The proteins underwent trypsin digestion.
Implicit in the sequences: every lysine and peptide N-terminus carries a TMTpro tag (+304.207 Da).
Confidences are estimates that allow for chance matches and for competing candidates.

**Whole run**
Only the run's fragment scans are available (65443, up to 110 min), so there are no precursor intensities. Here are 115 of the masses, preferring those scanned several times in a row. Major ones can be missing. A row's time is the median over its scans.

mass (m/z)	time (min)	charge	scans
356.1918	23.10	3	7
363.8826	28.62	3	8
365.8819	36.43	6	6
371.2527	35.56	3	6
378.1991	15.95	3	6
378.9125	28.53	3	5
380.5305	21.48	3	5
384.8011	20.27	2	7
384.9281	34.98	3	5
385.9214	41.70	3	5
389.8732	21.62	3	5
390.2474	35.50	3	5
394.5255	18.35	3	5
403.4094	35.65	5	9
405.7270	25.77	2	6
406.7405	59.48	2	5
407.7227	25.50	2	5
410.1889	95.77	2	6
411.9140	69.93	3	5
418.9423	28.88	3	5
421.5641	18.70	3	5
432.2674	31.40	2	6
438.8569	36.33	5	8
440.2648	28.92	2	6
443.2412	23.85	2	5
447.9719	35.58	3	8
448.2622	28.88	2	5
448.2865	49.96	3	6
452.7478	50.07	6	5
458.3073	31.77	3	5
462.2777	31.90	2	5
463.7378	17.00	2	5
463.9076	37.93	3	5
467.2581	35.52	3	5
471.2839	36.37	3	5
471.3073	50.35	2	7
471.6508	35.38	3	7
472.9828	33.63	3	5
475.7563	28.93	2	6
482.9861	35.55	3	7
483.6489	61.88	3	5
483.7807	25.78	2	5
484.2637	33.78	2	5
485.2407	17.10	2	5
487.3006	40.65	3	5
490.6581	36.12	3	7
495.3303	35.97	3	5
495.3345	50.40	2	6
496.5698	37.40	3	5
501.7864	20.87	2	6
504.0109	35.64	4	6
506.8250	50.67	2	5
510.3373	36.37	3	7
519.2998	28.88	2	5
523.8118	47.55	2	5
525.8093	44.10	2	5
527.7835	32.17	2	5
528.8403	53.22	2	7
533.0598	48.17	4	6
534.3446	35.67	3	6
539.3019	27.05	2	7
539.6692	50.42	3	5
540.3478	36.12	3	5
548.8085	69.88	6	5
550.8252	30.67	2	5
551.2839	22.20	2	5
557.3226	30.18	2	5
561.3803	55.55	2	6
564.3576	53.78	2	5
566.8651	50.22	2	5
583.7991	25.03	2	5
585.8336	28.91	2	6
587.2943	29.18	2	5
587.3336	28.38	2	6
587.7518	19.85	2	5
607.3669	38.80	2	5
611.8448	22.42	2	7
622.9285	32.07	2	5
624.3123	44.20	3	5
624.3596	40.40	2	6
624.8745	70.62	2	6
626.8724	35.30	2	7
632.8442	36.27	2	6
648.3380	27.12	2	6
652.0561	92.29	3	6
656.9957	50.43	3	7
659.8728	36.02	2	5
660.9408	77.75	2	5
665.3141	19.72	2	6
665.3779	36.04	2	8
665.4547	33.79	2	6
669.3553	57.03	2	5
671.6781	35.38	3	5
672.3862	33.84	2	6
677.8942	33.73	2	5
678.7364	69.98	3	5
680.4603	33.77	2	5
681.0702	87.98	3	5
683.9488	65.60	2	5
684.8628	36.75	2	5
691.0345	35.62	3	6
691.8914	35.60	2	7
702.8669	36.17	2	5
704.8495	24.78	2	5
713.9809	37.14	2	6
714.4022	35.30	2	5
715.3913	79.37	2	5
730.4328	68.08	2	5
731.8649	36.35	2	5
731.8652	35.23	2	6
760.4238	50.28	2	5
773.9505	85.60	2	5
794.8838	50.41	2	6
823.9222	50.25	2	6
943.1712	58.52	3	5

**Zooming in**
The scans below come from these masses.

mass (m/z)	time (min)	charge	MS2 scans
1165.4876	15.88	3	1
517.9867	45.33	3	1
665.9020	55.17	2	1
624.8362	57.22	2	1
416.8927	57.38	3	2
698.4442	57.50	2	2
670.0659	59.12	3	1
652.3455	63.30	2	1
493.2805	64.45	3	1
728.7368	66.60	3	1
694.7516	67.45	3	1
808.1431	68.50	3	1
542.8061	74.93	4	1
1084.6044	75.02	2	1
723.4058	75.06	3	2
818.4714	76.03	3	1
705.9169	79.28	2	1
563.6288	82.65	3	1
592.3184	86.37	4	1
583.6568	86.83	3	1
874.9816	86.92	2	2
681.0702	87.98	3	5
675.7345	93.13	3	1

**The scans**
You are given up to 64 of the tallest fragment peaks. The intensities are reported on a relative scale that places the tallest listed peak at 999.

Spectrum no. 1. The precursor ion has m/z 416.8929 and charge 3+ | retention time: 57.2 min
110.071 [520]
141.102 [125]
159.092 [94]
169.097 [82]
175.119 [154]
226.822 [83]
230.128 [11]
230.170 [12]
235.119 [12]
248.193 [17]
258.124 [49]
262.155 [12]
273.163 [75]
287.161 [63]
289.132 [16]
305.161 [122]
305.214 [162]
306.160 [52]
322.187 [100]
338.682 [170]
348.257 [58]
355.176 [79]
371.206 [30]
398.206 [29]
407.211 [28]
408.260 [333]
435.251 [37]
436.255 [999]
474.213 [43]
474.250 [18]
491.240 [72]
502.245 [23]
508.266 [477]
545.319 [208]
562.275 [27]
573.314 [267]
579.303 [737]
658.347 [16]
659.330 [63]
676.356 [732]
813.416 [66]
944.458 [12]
Likeliest peptide: MHPAWFR, 99%
Marked peaks: imm(H) (110.071); internal PA-28 (141.102); imm(W) (159.092); internal PA (169.097); y1 (175.119); internal AW-28 (230.128); internal HP (235.119); internal AW (258.124); b2^2 (287.161); y2-17 (305.161); cleaved tag (305.214); y2 (322.187); y5^2 (338.682); internal PAW (355.176); b4^2 (371.206); y6^2 (407.211); a1 (408.260); b1 (436.255); y3-17 (491.240); internal PAWF (502.245); y3 (508.266); a2 (545.319); y4-17 (562.275); b2 (573.314); y4 (579.303); y5-17 (659.330); y5 (676.356); y6 (813.416)

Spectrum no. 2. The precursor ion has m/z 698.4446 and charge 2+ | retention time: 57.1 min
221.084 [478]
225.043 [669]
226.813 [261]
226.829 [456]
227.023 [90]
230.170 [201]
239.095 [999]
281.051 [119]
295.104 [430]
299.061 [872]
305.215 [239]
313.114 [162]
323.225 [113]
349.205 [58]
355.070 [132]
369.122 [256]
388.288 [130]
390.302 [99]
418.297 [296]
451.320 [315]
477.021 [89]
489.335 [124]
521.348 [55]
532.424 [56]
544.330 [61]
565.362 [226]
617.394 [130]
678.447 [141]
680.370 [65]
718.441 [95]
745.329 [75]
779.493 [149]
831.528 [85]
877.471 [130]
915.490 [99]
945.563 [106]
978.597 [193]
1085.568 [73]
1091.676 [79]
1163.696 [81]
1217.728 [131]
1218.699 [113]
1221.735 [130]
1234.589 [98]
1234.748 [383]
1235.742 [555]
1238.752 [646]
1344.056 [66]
Likeliest peptide: LAQTLNK, 85%
Marked peaks: cleaved tag (305.215); a1 (390.302); b1 (418.297); y1 (451.320); b2 (489.335); y2 (565.362); b3 (617.394); y3 (678.447); b4 (718.441); y4 (779.493); b5 (831.528); b6 (945.563); y6 (978.597)

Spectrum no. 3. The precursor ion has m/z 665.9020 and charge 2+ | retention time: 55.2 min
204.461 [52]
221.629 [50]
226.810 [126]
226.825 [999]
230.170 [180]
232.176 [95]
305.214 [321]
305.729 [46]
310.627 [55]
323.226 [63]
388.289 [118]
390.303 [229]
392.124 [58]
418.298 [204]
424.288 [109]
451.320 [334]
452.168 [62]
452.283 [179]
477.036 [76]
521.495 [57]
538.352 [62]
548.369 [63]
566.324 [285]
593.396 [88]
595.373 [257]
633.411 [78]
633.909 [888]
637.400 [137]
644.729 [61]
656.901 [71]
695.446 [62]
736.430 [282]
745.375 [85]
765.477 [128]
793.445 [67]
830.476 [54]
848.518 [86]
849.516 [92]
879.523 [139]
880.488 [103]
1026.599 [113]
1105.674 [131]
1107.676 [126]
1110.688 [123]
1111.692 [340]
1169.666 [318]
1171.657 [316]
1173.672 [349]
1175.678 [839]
Likeliest peptide: FNVAGSK, 98%
Marked peaks: cleaved tag (305.214); a1 (424.288); y1 (451.320); b1 (452.283); y2 (538.352); b2 (566.324); y3 (595.373); a3 (637.400); precursor-18^2 (656.901); b4 (736.430); y5 (765.477); b5 (793.445); y6 (879.523); b6 (880.488)

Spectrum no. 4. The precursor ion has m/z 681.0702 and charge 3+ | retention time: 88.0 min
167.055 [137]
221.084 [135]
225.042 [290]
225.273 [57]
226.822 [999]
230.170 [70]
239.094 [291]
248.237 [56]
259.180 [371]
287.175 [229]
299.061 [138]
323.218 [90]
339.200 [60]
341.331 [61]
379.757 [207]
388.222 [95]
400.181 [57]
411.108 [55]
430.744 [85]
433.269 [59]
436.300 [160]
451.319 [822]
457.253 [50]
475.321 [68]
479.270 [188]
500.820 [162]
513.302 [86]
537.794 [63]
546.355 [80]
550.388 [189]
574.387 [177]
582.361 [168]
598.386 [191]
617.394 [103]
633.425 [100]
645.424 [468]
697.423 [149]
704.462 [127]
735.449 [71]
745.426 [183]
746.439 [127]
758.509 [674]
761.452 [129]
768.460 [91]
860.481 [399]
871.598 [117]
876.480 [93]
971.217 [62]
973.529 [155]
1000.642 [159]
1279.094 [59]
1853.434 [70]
Likeliest peptide: GLVALIEASDAM(+15.99)VK, 90%
Marked peaks: y1 (451.319); b2 (475.321); y2 (550.388); b3 (574.387); y3-64 (633.425); b4 (645.424); y3 (697.423); y4-64 (704.462); b5 (758.509); y4 (768.460); b6 (871.598); b7 (1000.642)
Further peaks fit a co-eluting peptide: QIAENPILLYMK (3+), giving b2 (546.355); y2 (582.361); b3 (617.394); y3 (745.426); b4 (746.439); b5 (860.481)

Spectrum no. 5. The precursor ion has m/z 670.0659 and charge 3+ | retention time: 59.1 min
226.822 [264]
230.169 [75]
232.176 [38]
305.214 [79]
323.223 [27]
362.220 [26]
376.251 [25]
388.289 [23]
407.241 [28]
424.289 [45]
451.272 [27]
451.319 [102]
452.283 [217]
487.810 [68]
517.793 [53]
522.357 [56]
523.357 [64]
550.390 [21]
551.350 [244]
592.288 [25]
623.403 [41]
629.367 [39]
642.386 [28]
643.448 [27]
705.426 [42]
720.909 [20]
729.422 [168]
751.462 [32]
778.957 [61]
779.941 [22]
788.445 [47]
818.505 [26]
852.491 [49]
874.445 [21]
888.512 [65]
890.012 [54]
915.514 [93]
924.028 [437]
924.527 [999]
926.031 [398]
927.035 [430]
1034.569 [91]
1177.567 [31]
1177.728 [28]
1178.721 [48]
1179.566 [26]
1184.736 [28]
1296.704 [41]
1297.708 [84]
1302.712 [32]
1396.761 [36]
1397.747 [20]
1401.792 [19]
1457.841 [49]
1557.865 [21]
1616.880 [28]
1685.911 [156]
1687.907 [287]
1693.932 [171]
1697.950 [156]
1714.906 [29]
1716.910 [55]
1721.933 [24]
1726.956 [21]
Likeliest peptide: FVPGIRPGEQTAK, 99%
Marked peaks: cleaved tag (305.214); a1 (424.289); y1 (451.319); b1 (452.283); b6^2 (487.810); y7^2 (517.793); y2 (522.357); a2 (523.357); b2 (551.350); y3 (623.403); b9^2 (629.367); b4 (705.426); y11-17^2 (720.909); y11^2 (729.422); y4 (751.462); y12^2 (778.957); b5 (818.505); y7 (1034.569); y11 (1457.841); b12 (1557.865)

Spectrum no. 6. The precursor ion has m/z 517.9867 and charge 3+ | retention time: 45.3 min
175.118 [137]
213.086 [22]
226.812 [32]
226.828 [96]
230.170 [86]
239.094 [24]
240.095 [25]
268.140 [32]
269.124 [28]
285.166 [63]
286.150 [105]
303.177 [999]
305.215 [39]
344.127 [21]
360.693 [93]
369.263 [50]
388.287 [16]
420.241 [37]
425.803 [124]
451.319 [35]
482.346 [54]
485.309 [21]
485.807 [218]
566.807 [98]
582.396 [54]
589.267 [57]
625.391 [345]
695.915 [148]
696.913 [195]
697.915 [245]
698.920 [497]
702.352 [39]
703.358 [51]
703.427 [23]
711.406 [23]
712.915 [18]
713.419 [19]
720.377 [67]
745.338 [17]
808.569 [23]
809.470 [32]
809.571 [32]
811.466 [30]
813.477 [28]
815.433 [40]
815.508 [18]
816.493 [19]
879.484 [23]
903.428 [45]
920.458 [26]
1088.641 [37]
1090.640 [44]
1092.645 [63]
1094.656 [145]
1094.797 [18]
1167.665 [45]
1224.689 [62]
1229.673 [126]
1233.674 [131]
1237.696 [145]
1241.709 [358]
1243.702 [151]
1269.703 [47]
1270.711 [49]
Likeliest peptide: KLLGNDQR, 95%
Marked peaks: y1 (175.118); y2-18 (285.166); y2-17 (286.150); y2 (303.177); cleaved tag (305.215); b1^2 (369.263); b2^2 (425.803); b3^2 (482.346); y5 (589.267); b6^2 (625.391); y6 (702.352); y7 (815.433)

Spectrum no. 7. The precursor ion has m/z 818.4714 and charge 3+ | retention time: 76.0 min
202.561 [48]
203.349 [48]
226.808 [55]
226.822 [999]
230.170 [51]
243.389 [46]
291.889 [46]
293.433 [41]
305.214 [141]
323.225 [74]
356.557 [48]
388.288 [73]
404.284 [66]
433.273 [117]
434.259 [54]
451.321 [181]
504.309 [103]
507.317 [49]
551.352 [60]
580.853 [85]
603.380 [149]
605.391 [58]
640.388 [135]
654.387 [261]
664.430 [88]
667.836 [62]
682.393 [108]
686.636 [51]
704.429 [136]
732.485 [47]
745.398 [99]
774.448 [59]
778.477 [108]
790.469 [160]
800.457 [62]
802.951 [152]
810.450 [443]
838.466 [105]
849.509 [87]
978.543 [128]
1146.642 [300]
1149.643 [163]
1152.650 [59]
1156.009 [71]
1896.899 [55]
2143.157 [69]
Likeliest peptide: EFKFFPAEANGGVK, 99%
Marked peaks: cleaved tag (305.214); b1 (434.259); y1 (451.321); b3^2 (507.317); b4^2 (580.853); b5^2 (654.387); y4 (664.430); y5 (778.477); b8^2 (802.951); b9^2 (838.466); y6 (849.509); y7 (978.543); y9 (1146.642)

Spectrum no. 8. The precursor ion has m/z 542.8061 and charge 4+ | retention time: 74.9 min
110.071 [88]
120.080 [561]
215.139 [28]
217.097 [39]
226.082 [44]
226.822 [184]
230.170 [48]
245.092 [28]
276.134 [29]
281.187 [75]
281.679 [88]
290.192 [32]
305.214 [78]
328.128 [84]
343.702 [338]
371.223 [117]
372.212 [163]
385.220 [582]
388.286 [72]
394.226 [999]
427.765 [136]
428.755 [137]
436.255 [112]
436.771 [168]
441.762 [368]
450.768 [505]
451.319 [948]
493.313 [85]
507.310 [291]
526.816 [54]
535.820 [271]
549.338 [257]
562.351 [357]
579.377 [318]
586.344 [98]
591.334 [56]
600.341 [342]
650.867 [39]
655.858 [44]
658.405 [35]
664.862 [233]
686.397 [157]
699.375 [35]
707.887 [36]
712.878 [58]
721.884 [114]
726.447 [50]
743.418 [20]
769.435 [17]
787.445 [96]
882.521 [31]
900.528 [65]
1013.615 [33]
Likeliest peptide: MIHTLLGEENFQK, 99%
Marked peaks: imm(H) (110.071); imm(F) (120.080); internal TL (215.139); internal FQ (276.134); y2-17^2 (281.679); y2^2 (290.192); cleaved tag (305.214); b3^2 (343.702); b4-18^2 (385.220); b4^2 (394.226); b1 (436.255); b5-18^2 (441.762); b5^2 (450.768); y1 (451.319); b6^2 (507.310); b7-18^2 (526.816); b7^2 (535.820); b2 (549.338); y2-17 (562.351); y2 (579.377); b8-18^2 (591.334); b8^2 (600.341); b9-18^2 (655.858); a3 (658.405); b9^2 (664.862); b3 (686.397); b10-18^2 (712.878); b10^2 (721.884); y3 (726.447); b4-18 (769.435); b4 (787.445); b5-18 (882.521); b5 (900.528); b6 (1013.615)

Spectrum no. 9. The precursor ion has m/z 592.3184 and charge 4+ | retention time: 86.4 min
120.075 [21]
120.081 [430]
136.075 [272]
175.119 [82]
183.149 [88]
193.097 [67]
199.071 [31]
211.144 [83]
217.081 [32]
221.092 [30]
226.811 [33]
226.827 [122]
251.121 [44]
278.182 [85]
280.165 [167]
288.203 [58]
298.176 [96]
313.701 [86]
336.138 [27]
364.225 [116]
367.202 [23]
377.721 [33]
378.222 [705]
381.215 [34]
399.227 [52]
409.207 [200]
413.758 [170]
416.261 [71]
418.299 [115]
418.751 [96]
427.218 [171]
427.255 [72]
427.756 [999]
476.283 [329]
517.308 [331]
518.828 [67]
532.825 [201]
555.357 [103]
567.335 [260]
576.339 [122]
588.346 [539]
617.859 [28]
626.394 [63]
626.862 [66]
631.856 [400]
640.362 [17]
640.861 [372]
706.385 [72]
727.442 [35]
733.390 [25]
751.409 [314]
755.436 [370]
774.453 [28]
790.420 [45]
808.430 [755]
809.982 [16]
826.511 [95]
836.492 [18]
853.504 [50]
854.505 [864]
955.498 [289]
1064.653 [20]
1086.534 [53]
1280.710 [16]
Likeliest peptide: IHAEVPLSEMFGYATQLR, 99%
Marked peaks: imm(F) (120.081); imm(Y) (136.075); y1 (175.119); internal PL-28 (183.149); internal GY-28 (193.097); internal SE-18 (199.071); internal PL (211.144); internal SE (217.081); internal GY (221.092); b2^2 (278.182); internal PLS-18 (280.165); y2 (288.203); internal PLS (298.176); b3^2 (313.701); internal MFG (336.138); y6-18^2 (367.202); b4^2 (378.222); y3 (416.261); b1 (418.299); b5-18^2 (418.751); internal PLSE (427.218); b5^2 (427.756); b6^2 (476.283); y4 (517.308); b7^2 (532.825); b2 (555.357); b8-18^2 (567.335); b8^2 (576.339); y5 (588.346); b3 (626.394); b9-18^2 (631.856); b9^2 (640.861); b10^2 (706.385); a4 (727.442); y6 (751.409); b4 (755.436); y7-18 (790.420); y7 (808.430); a5 (826.511); b5-18 (836.492); b5 (854.505); y8 (955.498); y9 (1086.534); b9 (1280.710)

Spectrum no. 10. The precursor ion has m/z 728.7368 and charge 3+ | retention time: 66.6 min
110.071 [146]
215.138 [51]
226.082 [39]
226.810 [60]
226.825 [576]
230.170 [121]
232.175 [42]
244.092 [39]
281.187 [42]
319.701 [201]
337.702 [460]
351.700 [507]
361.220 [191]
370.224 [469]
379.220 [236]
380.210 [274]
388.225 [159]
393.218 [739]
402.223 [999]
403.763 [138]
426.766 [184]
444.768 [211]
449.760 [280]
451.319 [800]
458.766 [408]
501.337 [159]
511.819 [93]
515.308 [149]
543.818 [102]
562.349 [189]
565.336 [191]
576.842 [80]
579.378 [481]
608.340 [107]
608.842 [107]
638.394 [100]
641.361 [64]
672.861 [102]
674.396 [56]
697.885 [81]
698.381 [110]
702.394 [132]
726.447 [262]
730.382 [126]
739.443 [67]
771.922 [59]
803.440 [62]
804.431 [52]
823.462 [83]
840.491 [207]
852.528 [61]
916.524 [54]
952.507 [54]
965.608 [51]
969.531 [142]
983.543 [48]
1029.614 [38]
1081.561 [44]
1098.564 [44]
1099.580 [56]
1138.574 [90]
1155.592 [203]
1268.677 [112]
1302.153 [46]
Relative to scan 8, this peptide measures about 15.99 Da heavier. Recurring here: scan 8's y1, y2 and y3. Moved by the same mass, divided by the ion's charge: that scan's b2 to 565.336, b3 to 702.394, b3^2 to 351.700, b4 to 803.440, b4^2 to 402.223.
Likeliest peptide: M(+15.99)IHTLLGEENFQK, 99%
Marked peaks: imm(H) (110.071); internal TL (215.138); internal EN-18 (226.082); internal EN (244.092); b3^2 (351.700); b4-18^2 (393.218); b4^2 (402.223); b5-18^2 (449.760); y1 (451.319); b5^2 (458.766); b2-64 (501.337); b6^2 (515.308); b7^2 (543.818); y2-17 (562.349); b2 (565.336); y2 (579.378); b8^2 (608.340); b8^2 M+1 (608.842); b3-64 (638.394); b9^2 (672.861); a3 (674.396); b3 (702.394); y3 (726.447); b4-64 (739.443); b4 (803.440); y4-17 (823.462); y4 (840.491); b5-64 (852.528); b5 (916.524); y5-17 (952.507); b6-64 (965.608); y5 (969.531); b6 (1029.614); y7-17 (1138.574); y7 (1155.592); y8 (1268.677)

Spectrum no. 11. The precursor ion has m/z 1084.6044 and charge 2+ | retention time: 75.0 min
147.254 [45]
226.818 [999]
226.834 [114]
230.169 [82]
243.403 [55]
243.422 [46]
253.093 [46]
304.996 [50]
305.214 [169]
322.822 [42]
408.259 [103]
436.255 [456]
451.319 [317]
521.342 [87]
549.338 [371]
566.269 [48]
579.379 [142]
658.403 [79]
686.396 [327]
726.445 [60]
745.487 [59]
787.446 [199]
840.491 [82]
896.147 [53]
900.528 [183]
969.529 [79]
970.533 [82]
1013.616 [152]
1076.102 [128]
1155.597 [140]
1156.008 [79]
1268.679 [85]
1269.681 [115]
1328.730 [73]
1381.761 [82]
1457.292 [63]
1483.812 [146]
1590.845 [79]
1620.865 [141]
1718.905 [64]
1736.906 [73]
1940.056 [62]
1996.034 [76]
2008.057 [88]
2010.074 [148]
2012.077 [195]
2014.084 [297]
Same neutral mass as scan 8, in a different charge state and at about the same time. Recurring here: that scan's b2, b3, b4, b5, b6, y1, y2 and y3.
Likeliest peptide: MIHTLLGEENFQK, 99%
Marked peaks: cleaved tag (305.214); a1 (408.259); b1 (436.255); y1 (451.319); a2 (521.342); b2 (549.338); y2 (579.379); a3 (658.403); b3 (686.396); y3 (726.445); b4 (787.446); y4 (840.491); b5 (900.528); y5 (969.529); y5 M+1 (970.533); b6 (1013.616); y7 (1155.597); y8 (1268.679); y8 M+1 (1269.681); b9 (1328.730); y9 (1381.761)

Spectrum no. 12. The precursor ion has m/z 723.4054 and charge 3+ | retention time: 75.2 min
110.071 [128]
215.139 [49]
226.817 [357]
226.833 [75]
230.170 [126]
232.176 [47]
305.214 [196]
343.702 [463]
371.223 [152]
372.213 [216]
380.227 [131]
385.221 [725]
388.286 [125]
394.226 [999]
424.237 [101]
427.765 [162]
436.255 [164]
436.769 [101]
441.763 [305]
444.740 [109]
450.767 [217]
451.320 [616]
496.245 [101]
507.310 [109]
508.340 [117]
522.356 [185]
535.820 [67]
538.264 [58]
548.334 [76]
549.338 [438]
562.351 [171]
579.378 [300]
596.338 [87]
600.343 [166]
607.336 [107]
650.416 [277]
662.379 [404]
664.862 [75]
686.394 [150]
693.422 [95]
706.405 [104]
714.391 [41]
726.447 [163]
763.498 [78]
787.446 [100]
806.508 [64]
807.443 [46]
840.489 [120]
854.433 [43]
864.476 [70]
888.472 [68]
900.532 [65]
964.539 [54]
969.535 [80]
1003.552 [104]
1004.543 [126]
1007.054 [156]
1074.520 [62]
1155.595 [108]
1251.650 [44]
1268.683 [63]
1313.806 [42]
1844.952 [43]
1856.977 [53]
The same neutral mass as scan 11, in a different charge state and at about the same time. The peaks in common include that scan's b5, y1, y2, y3, y4, y5, y7 and y8.
Likeliest peptide: MIHTLLGEENFQK, 99%
Marked peaks: imm(H) (110.071); internal TL (215.139); cleaved tag (305.214); b3^2 (343.702); b4-18^2 (385.221); b4^2 (394.226); b1 (436.255); b5-18^2 (441.763); b5^2 (450.767); y1 (451.320); b6^2 (507.310); b7^2 (535.820); b2 (549.338); y2-17 (562.351); y2 (579.378); b8^2 (600.343); b9^2 (664.862); b3 (686.394); y3 (726.447); b4 (787.446); y4 (840.489); b5 (900.532); y5 (969.535); y7 (1155.595); y8-17 (1251.650); y8 (1268.683)

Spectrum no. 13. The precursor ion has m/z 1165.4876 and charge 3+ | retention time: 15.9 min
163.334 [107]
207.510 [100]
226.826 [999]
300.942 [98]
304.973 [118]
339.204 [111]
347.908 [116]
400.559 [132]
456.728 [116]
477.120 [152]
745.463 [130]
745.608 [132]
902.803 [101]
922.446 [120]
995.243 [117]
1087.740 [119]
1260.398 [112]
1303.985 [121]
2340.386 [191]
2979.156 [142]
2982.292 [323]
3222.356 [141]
Likeliest peptide: unassigned

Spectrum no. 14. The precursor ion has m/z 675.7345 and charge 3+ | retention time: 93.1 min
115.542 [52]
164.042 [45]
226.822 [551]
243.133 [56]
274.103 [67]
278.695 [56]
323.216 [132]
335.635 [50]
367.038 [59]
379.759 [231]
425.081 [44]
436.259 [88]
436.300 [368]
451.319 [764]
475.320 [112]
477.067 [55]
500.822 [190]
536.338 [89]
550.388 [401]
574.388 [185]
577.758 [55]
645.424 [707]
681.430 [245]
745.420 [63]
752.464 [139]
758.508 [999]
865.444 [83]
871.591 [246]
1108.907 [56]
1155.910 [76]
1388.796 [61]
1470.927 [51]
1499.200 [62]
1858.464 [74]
Against scan 4, this peptide measures about 16.01 Da lighter. The peaks in common include that scan's b2, b3, b4, b5, b6, y1 and y2. Shifted by that mass: scan 4's y3 to 681.430, y4 to 752.464.
Likeliest peptide: GLVALIEASDAMVK, 99%
Marked peaks: internal IE (243.133); internal ASD (274.103); y1 (451.319); b2 (475.320); y2 (550.388); b3 (574.388); b4 (645.424); y3 (681.430); y4 (752.464); b5 (758.508); b6 (871.591)

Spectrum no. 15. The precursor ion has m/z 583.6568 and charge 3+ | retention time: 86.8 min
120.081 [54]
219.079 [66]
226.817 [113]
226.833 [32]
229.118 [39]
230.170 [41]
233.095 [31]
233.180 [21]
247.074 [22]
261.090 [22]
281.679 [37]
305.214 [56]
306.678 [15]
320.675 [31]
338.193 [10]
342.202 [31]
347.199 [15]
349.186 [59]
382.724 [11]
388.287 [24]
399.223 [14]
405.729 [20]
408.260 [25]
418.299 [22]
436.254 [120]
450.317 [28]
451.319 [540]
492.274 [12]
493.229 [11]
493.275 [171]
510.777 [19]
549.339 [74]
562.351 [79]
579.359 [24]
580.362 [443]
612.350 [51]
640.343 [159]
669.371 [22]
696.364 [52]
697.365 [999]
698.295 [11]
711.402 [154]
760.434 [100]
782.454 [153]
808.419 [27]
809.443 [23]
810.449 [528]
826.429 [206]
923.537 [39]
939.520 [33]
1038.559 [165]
Likeliest peptide: MGFGLLDMEK, 99%
Marked peaks: imm(F) (120.081); internal DM-28 (219.079); internal LD (229.118); internal ME-28 (233.095); internal DM (247.074); internal ME (261.090); y2-18^2 (281.679); cleaved tag (305.214); internal LLD (342.202); y3-18^2 (347.199); internal GLLD (399.223); a1 (408.260); b1 (436.254); y1 (451.319); b2 (493.275); y2-18 (562.351); y2 (580.362); a3 (612.350); b3 (640.343); a4 (669.371); b4 (697.365); y3 (711.402); a5 (782.454); y4-18 (808.419); b5 (810.449); y4 (826.429); b6 (923.537); y5 (939.520); b7 (1038.559)

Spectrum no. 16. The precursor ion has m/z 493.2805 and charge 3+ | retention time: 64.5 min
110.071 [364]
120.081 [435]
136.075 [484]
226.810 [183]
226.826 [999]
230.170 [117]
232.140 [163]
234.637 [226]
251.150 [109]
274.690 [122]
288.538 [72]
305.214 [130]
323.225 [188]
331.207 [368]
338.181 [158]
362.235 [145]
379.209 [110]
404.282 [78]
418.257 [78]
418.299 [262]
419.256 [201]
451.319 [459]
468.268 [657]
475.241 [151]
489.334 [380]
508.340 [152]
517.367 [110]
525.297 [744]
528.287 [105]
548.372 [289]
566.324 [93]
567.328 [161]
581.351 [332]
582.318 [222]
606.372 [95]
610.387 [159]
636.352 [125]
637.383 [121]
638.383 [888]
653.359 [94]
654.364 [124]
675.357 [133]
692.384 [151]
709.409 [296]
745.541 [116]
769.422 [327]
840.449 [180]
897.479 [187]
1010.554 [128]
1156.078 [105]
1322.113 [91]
Likeliest peptide: YGLMQLHVGR, 99%
Marked peaks: imm(H) (110.071); imm(Y) (136.075); y2 (232.140); y4^2 (234.637); internal LH (251.150); cleaved tag (305.214); y3 (331.207); internal QLH (379.209); b2 (525.297); y5 (581.351); a3 (610.387); b3 (638.383); y6-17 (692.384); y6 (709.409); b4 (769.422); y7 (840.449); b5 (897.479); b6 (1010.554)

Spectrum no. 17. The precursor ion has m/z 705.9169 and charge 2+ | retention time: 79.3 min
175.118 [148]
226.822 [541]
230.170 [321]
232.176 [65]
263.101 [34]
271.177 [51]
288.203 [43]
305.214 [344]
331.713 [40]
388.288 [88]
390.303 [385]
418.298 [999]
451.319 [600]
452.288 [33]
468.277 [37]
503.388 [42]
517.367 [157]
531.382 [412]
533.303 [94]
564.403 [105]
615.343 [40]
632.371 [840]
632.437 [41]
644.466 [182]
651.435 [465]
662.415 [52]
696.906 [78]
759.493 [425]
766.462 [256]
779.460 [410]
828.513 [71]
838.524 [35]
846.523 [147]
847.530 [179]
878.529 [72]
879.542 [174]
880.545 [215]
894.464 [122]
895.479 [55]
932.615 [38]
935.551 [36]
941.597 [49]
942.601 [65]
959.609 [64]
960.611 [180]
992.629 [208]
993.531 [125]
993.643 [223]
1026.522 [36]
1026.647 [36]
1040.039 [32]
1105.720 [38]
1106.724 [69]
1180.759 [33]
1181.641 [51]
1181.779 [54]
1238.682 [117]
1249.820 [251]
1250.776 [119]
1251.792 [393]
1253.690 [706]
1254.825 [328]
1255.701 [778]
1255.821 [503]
Likeliest peptide: LVFDVGTSIR, 99%
Marked peaks: y1 (175.118); y2-17 (271.177); y2 (288.203); cleaved tag (305.214); a1 (390.303); b1 (418.298); b2 (517.367); y5 (533.303); y6-17 (615.343); y6 (632.371); precursor-18^2 (696.906); b4 (779.460); b5 (878.529); y8 (894.464); b6 (935.551); y9 (993.531)

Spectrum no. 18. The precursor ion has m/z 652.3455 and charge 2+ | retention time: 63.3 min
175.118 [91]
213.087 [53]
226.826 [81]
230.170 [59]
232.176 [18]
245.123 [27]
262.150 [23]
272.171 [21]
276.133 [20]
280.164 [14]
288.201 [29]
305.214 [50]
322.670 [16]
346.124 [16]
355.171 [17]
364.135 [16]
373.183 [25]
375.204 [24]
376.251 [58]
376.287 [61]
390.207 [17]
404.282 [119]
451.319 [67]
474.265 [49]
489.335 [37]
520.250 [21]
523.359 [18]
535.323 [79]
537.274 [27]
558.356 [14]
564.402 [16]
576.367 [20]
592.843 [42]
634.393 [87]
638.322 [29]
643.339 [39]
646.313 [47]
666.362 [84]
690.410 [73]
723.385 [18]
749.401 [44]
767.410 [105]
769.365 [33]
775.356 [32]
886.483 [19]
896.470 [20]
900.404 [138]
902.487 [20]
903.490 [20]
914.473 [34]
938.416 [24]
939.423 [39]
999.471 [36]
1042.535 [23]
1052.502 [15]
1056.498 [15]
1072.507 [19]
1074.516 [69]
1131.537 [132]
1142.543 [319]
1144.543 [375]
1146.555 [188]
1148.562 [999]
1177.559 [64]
Likeliest peptide: VMMTFQSR, 99%
Marked peaks: y1 (175.118); y2-17 (245.123); y2 (262.150); cleaved tag (305.214); internal MMT-18 (346.124); internal MMT (364.135); y3-17 (373.183); a1 (376.287); y3 (390.207); b1 (404.282); y4-17 (520.250); b2 (535.323); y4 (537.274); y5 (638.322); precursor-18^2 (643.339); b3 (666.362); b4-18 (749.401); b4 (767.410); y6 (769.365); a5 (886.483); b5-18 (896.470); y7 (900.404); b5 (914.473); b6 (1042.535)
Further peaks fit a co-eluting peptide: ALSNPDLYEGDGELR (3+), giving y2 (288.201); y4 (474.265); b2 (489.335); b3 (576.367); y6 (646.313); b4 (690.410); y7 (775.356); b6 (902.487); y8 (938.416)

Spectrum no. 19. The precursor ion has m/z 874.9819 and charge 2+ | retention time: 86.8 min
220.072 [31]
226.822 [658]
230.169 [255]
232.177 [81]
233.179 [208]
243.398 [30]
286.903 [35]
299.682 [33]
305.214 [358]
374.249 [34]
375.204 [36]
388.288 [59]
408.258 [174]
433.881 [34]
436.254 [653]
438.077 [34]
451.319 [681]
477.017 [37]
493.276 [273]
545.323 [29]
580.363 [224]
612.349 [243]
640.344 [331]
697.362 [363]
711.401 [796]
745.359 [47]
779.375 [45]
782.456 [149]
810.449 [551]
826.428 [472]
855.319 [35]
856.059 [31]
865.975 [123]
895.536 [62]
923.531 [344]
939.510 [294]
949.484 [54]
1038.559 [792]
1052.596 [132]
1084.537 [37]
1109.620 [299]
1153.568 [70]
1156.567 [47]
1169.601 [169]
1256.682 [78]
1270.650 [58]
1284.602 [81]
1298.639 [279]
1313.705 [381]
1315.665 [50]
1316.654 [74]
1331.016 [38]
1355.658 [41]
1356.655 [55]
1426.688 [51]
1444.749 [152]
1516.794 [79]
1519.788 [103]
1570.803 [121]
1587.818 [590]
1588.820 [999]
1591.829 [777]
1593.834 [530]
The same neutral mass as scan 15, in a different charge state and at about the same time. The peaks in common include scan 15's b5, b6, b7, y1, y2, y3, y4 and y5.
Likeliest peptide: MGFGLLDMEK, 99%
Marked peaks: cleaved tag (305.214); internal GFGL (375.204); a1 (408.258); b1 (436.254); y1 (451.319); b2 (493.276); y2 (580.363); a3 (612.349); b3 (640.344); b4 (697.362); y3 (711.401); a5 (782.456); b5 (810.449); y4 (826.428); precursor-18^2 (865.975); a6 (895.536); b6 (923.531); y5 (939.510); b7 (1038.559); y6 (1052.596); y7 (1109.620); b8 (1169.601); y8 (1256.682); a9 (1270.650); b9 (1298.639); y9 (1313.705)

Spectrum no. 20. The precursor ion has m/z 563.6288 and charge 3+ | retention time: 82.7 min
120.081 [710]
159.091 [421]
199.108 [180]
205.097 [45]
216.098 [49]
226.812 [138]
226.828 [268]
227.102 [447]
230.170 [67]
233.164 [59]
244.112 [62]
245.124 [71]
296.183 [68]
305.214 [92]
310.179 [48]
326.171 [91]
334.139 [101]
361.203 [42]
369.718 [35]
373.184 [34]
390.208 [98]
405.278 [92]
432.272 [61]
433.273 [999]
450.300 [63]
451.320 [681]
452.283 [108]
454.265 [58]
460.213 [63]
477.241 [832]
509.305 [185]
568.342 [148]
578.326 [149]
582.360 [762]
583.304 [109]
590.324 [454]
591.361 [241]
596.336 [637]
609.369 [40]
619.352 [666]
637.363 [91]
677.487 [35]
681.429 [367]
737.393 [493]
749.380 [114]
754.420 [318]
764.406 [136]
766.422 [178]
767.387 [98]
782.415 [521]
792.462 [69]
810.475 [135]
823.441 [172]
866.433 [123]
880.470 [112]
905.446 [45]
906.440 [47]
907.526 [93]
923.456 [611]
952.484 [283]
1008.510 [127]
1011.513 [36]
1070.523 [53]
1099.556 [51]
Likeliest peptide: QWFGEFISQSR, 99%
Marked peaks: imm(F) (120.081); imm(W) (159.091); internal FG (205.097); internal SQ (216.098); y2-17 (245.124); cleaved tag (305.214); internal FGE (334.139); y3-17 (373.184); y3 (390.208); a1 (405.278); b1 (433.273); y4-17 (460.213); y4 (477.241); y5 (590.324); a2 (591.361); b2 (619.352); y6 (737.393); b3 (766.422); b4 (823.441); y7 (866.433); y8-18 (905.446); y8 (923.456); b5 (952.484); y9 (1070.523); b6 (1099.556)
Further peaks fit a co-eluting peptide: FGSWPEVMK (3+), giving y1 (451.320); b2 (509.305); y2 (582.360); b3 (596.336); y3 (681.429); b4 (782.415); y4 (810.475); y5 (907.526); b6 (1008.510)

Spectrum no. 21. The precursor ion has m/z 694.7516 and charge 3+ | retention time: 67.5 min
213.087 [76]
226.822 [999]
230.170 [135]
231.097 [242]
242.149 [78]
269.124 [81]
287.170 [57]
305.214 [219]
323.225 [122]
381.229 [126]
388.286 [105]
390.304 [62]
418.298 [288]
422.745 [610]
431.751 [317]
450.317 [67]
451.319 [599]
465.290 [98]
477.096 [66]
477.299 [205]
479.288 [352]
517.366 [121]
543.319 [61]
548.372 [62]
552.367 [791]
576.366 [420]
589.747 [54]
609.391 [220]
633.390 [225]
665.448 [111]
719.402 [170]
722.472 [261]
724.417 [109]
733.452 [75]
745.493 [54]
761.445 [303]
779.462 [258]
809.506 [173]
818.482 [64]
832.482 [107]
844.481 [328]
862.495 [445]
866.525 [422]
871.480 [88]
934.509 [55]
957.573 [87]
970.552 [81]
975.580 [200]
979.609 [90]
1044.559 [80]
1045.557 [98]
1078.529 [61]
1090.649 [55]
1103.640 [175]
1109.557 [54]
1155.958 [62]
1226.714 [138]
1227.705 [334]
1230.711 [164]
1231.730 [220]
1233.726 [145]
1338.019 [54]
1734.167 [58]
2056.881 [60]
Likeliest peptide: TAVGQTIQIGSGITK, 99%
Marked peaks: internal IQ (242.149); cleaved tag (305.214); y1 (451.319); b2 (477.299); a3 (548.372); y2 (552.367); b3 (576.366); b4 (633.390); y3 (665.448); y4 (722.472); a5 (733.452); b5 (761.445); y5 (809.506); b6-18 (844.481); b6 (862.495); y6 (866.525); b7-18 (957.573); b7 (975.580); y7 (979.609); y8-17 (1090.649); b8 (1103.640)

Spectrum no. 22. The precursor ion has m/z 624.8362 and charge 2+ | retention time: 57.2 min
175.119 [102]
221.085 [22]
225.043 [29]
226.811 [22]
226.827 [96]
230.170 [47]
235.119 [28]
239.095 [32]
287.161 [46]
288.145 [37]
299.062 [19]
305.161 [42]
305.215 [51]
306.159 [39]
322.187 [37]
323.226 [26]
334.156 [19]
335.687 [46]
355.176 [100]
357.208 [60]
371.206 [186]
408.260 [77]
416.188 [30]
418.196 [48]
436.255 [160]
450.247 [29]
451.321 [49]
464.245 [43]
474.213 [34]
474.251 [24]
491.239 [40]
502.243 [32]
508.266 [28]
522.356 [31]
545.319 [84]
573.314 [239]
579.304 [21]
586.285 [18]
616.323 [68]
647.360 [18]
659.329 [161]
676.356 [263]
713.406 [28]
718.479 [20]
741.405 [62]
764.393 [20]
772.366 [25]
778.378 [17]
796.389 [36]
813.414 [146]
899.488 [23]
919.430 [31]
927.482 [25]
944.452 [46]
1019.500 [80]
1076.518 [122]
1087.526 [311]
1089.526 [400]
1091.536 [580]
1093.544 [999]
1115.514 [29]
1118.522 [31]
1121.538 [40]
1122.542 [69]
The same neutral mass as scan 1, at another charge and at about the same time. Recurring here: that scan's b2, b4^2, y1, y2, y3, y4, y5 and y6.
Likeliest peptide: MHPAWFR, 99%
Marked peaks: y1 (175.119); y2-17 (305.161); cleaved tag (305.215); y2 (322.187); internal PAW (355.176); b4^2 (371.206); a1 (408.260); b1 (436.255); b5^2 (464.245); y3-17 (491.239); internal PAWF (502.243); y3 (508.266); a2 (545.319); b2 (573.314); y4 (579.304); precursor-17^2 (616.323); y5-17 (659.329); y5 (676.356); a4 (713.406); b4 (741.405); y6-17 (796.389); y6 (813.414); a5 (899.488); b5 (927.482)

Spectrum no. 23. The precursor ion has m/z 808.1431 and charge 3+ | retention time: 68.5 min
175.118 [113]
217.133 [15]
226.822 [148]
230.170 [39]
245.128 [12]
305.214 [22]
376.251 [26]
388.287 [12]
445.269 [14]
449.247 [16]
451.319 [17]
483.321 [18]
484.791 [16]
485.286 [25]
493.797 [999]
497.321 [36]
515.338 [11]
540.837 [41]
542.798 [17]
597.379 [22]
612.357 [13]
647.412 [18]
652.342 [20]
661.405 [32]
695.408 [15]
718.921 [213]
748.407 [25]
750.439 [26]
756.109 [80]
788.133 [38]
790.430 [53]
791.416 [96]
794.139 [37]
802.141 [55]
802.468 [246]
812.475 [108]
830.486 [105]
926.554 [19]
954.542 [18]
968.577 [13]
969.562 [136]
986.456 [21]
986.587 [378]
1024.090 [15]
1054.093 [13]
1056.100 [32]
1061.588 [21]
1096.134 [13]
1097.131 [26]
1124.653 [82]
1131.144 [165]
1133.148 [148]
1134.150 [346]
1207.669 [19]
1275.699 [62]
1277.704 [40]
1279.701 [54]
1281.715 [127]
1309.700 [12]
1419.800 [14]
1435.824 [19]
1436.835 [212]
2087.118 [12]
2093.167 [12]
Likeliest peptide: AKGQSLQDPFLNALRR, 99%
Marked peaks: y1 (175.118); internal PF-28 (217.133); internal PF (245.128); cleaved tag (305.214); b1 (376.251); y7^2 (445.269); y8-17^2 (485.286); y8^2 (493.797); b4^2 (497.321); y4 (515.338); b5^2 (540.837); y9-17^2 (542.798); b6^2 (597.379); y5-17 (612.357); b7^2 (661.405); b8^2 (718.921); precursor-18^3 (802.141); precursor-17^3 (802.468); b12^2 (954.542); y8-17 (969.562); y8 (986.587); y15^2 (1024.090); b15^2 (1124.653); b8-17 (1419.800); b8 (1436.835)

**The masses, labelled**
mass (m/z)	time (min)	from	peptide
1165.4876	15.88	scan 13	unlabelled
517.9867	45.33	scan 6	KLLGNDQR
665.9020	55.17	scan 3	FNVAGSK
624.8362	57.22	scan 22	MHPAWFR
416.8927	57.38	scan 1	MHPAWFR
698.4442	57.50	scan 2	LAQTLNK
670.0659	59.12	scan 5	FVPGIRPGEQTAK
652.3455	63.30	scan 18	VMMTFQSR
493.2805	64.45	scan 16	YGLMQLHVGR
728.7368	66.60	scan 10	M(+15.99)IHTLLGEENFQK
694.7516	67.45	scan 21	TAVGQTIQIGSGITK
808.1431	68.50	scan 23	AKGQSLQDPFLNALRR
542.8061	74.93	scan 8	MIHTLLGEENFQK
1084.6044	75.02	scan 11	MIHTLLGEENFQK
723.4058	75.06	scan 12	MIHTLLGEENFQK
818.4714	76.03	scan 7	EFKFFPAEANGGVK
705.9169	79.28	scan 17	LVFDVGTSIR
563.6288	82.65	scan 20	QWFGEFISQSR
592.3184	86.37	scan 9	IHAEVPLSEMFGYATQLR
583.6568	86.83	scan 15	MGFGLLDMEK
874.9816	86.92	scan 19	MGFGLLDMEK
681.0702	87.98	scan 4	GLVALIEASDAM(+15.99)VK
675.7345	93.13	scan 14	GLVALIEASDAMVK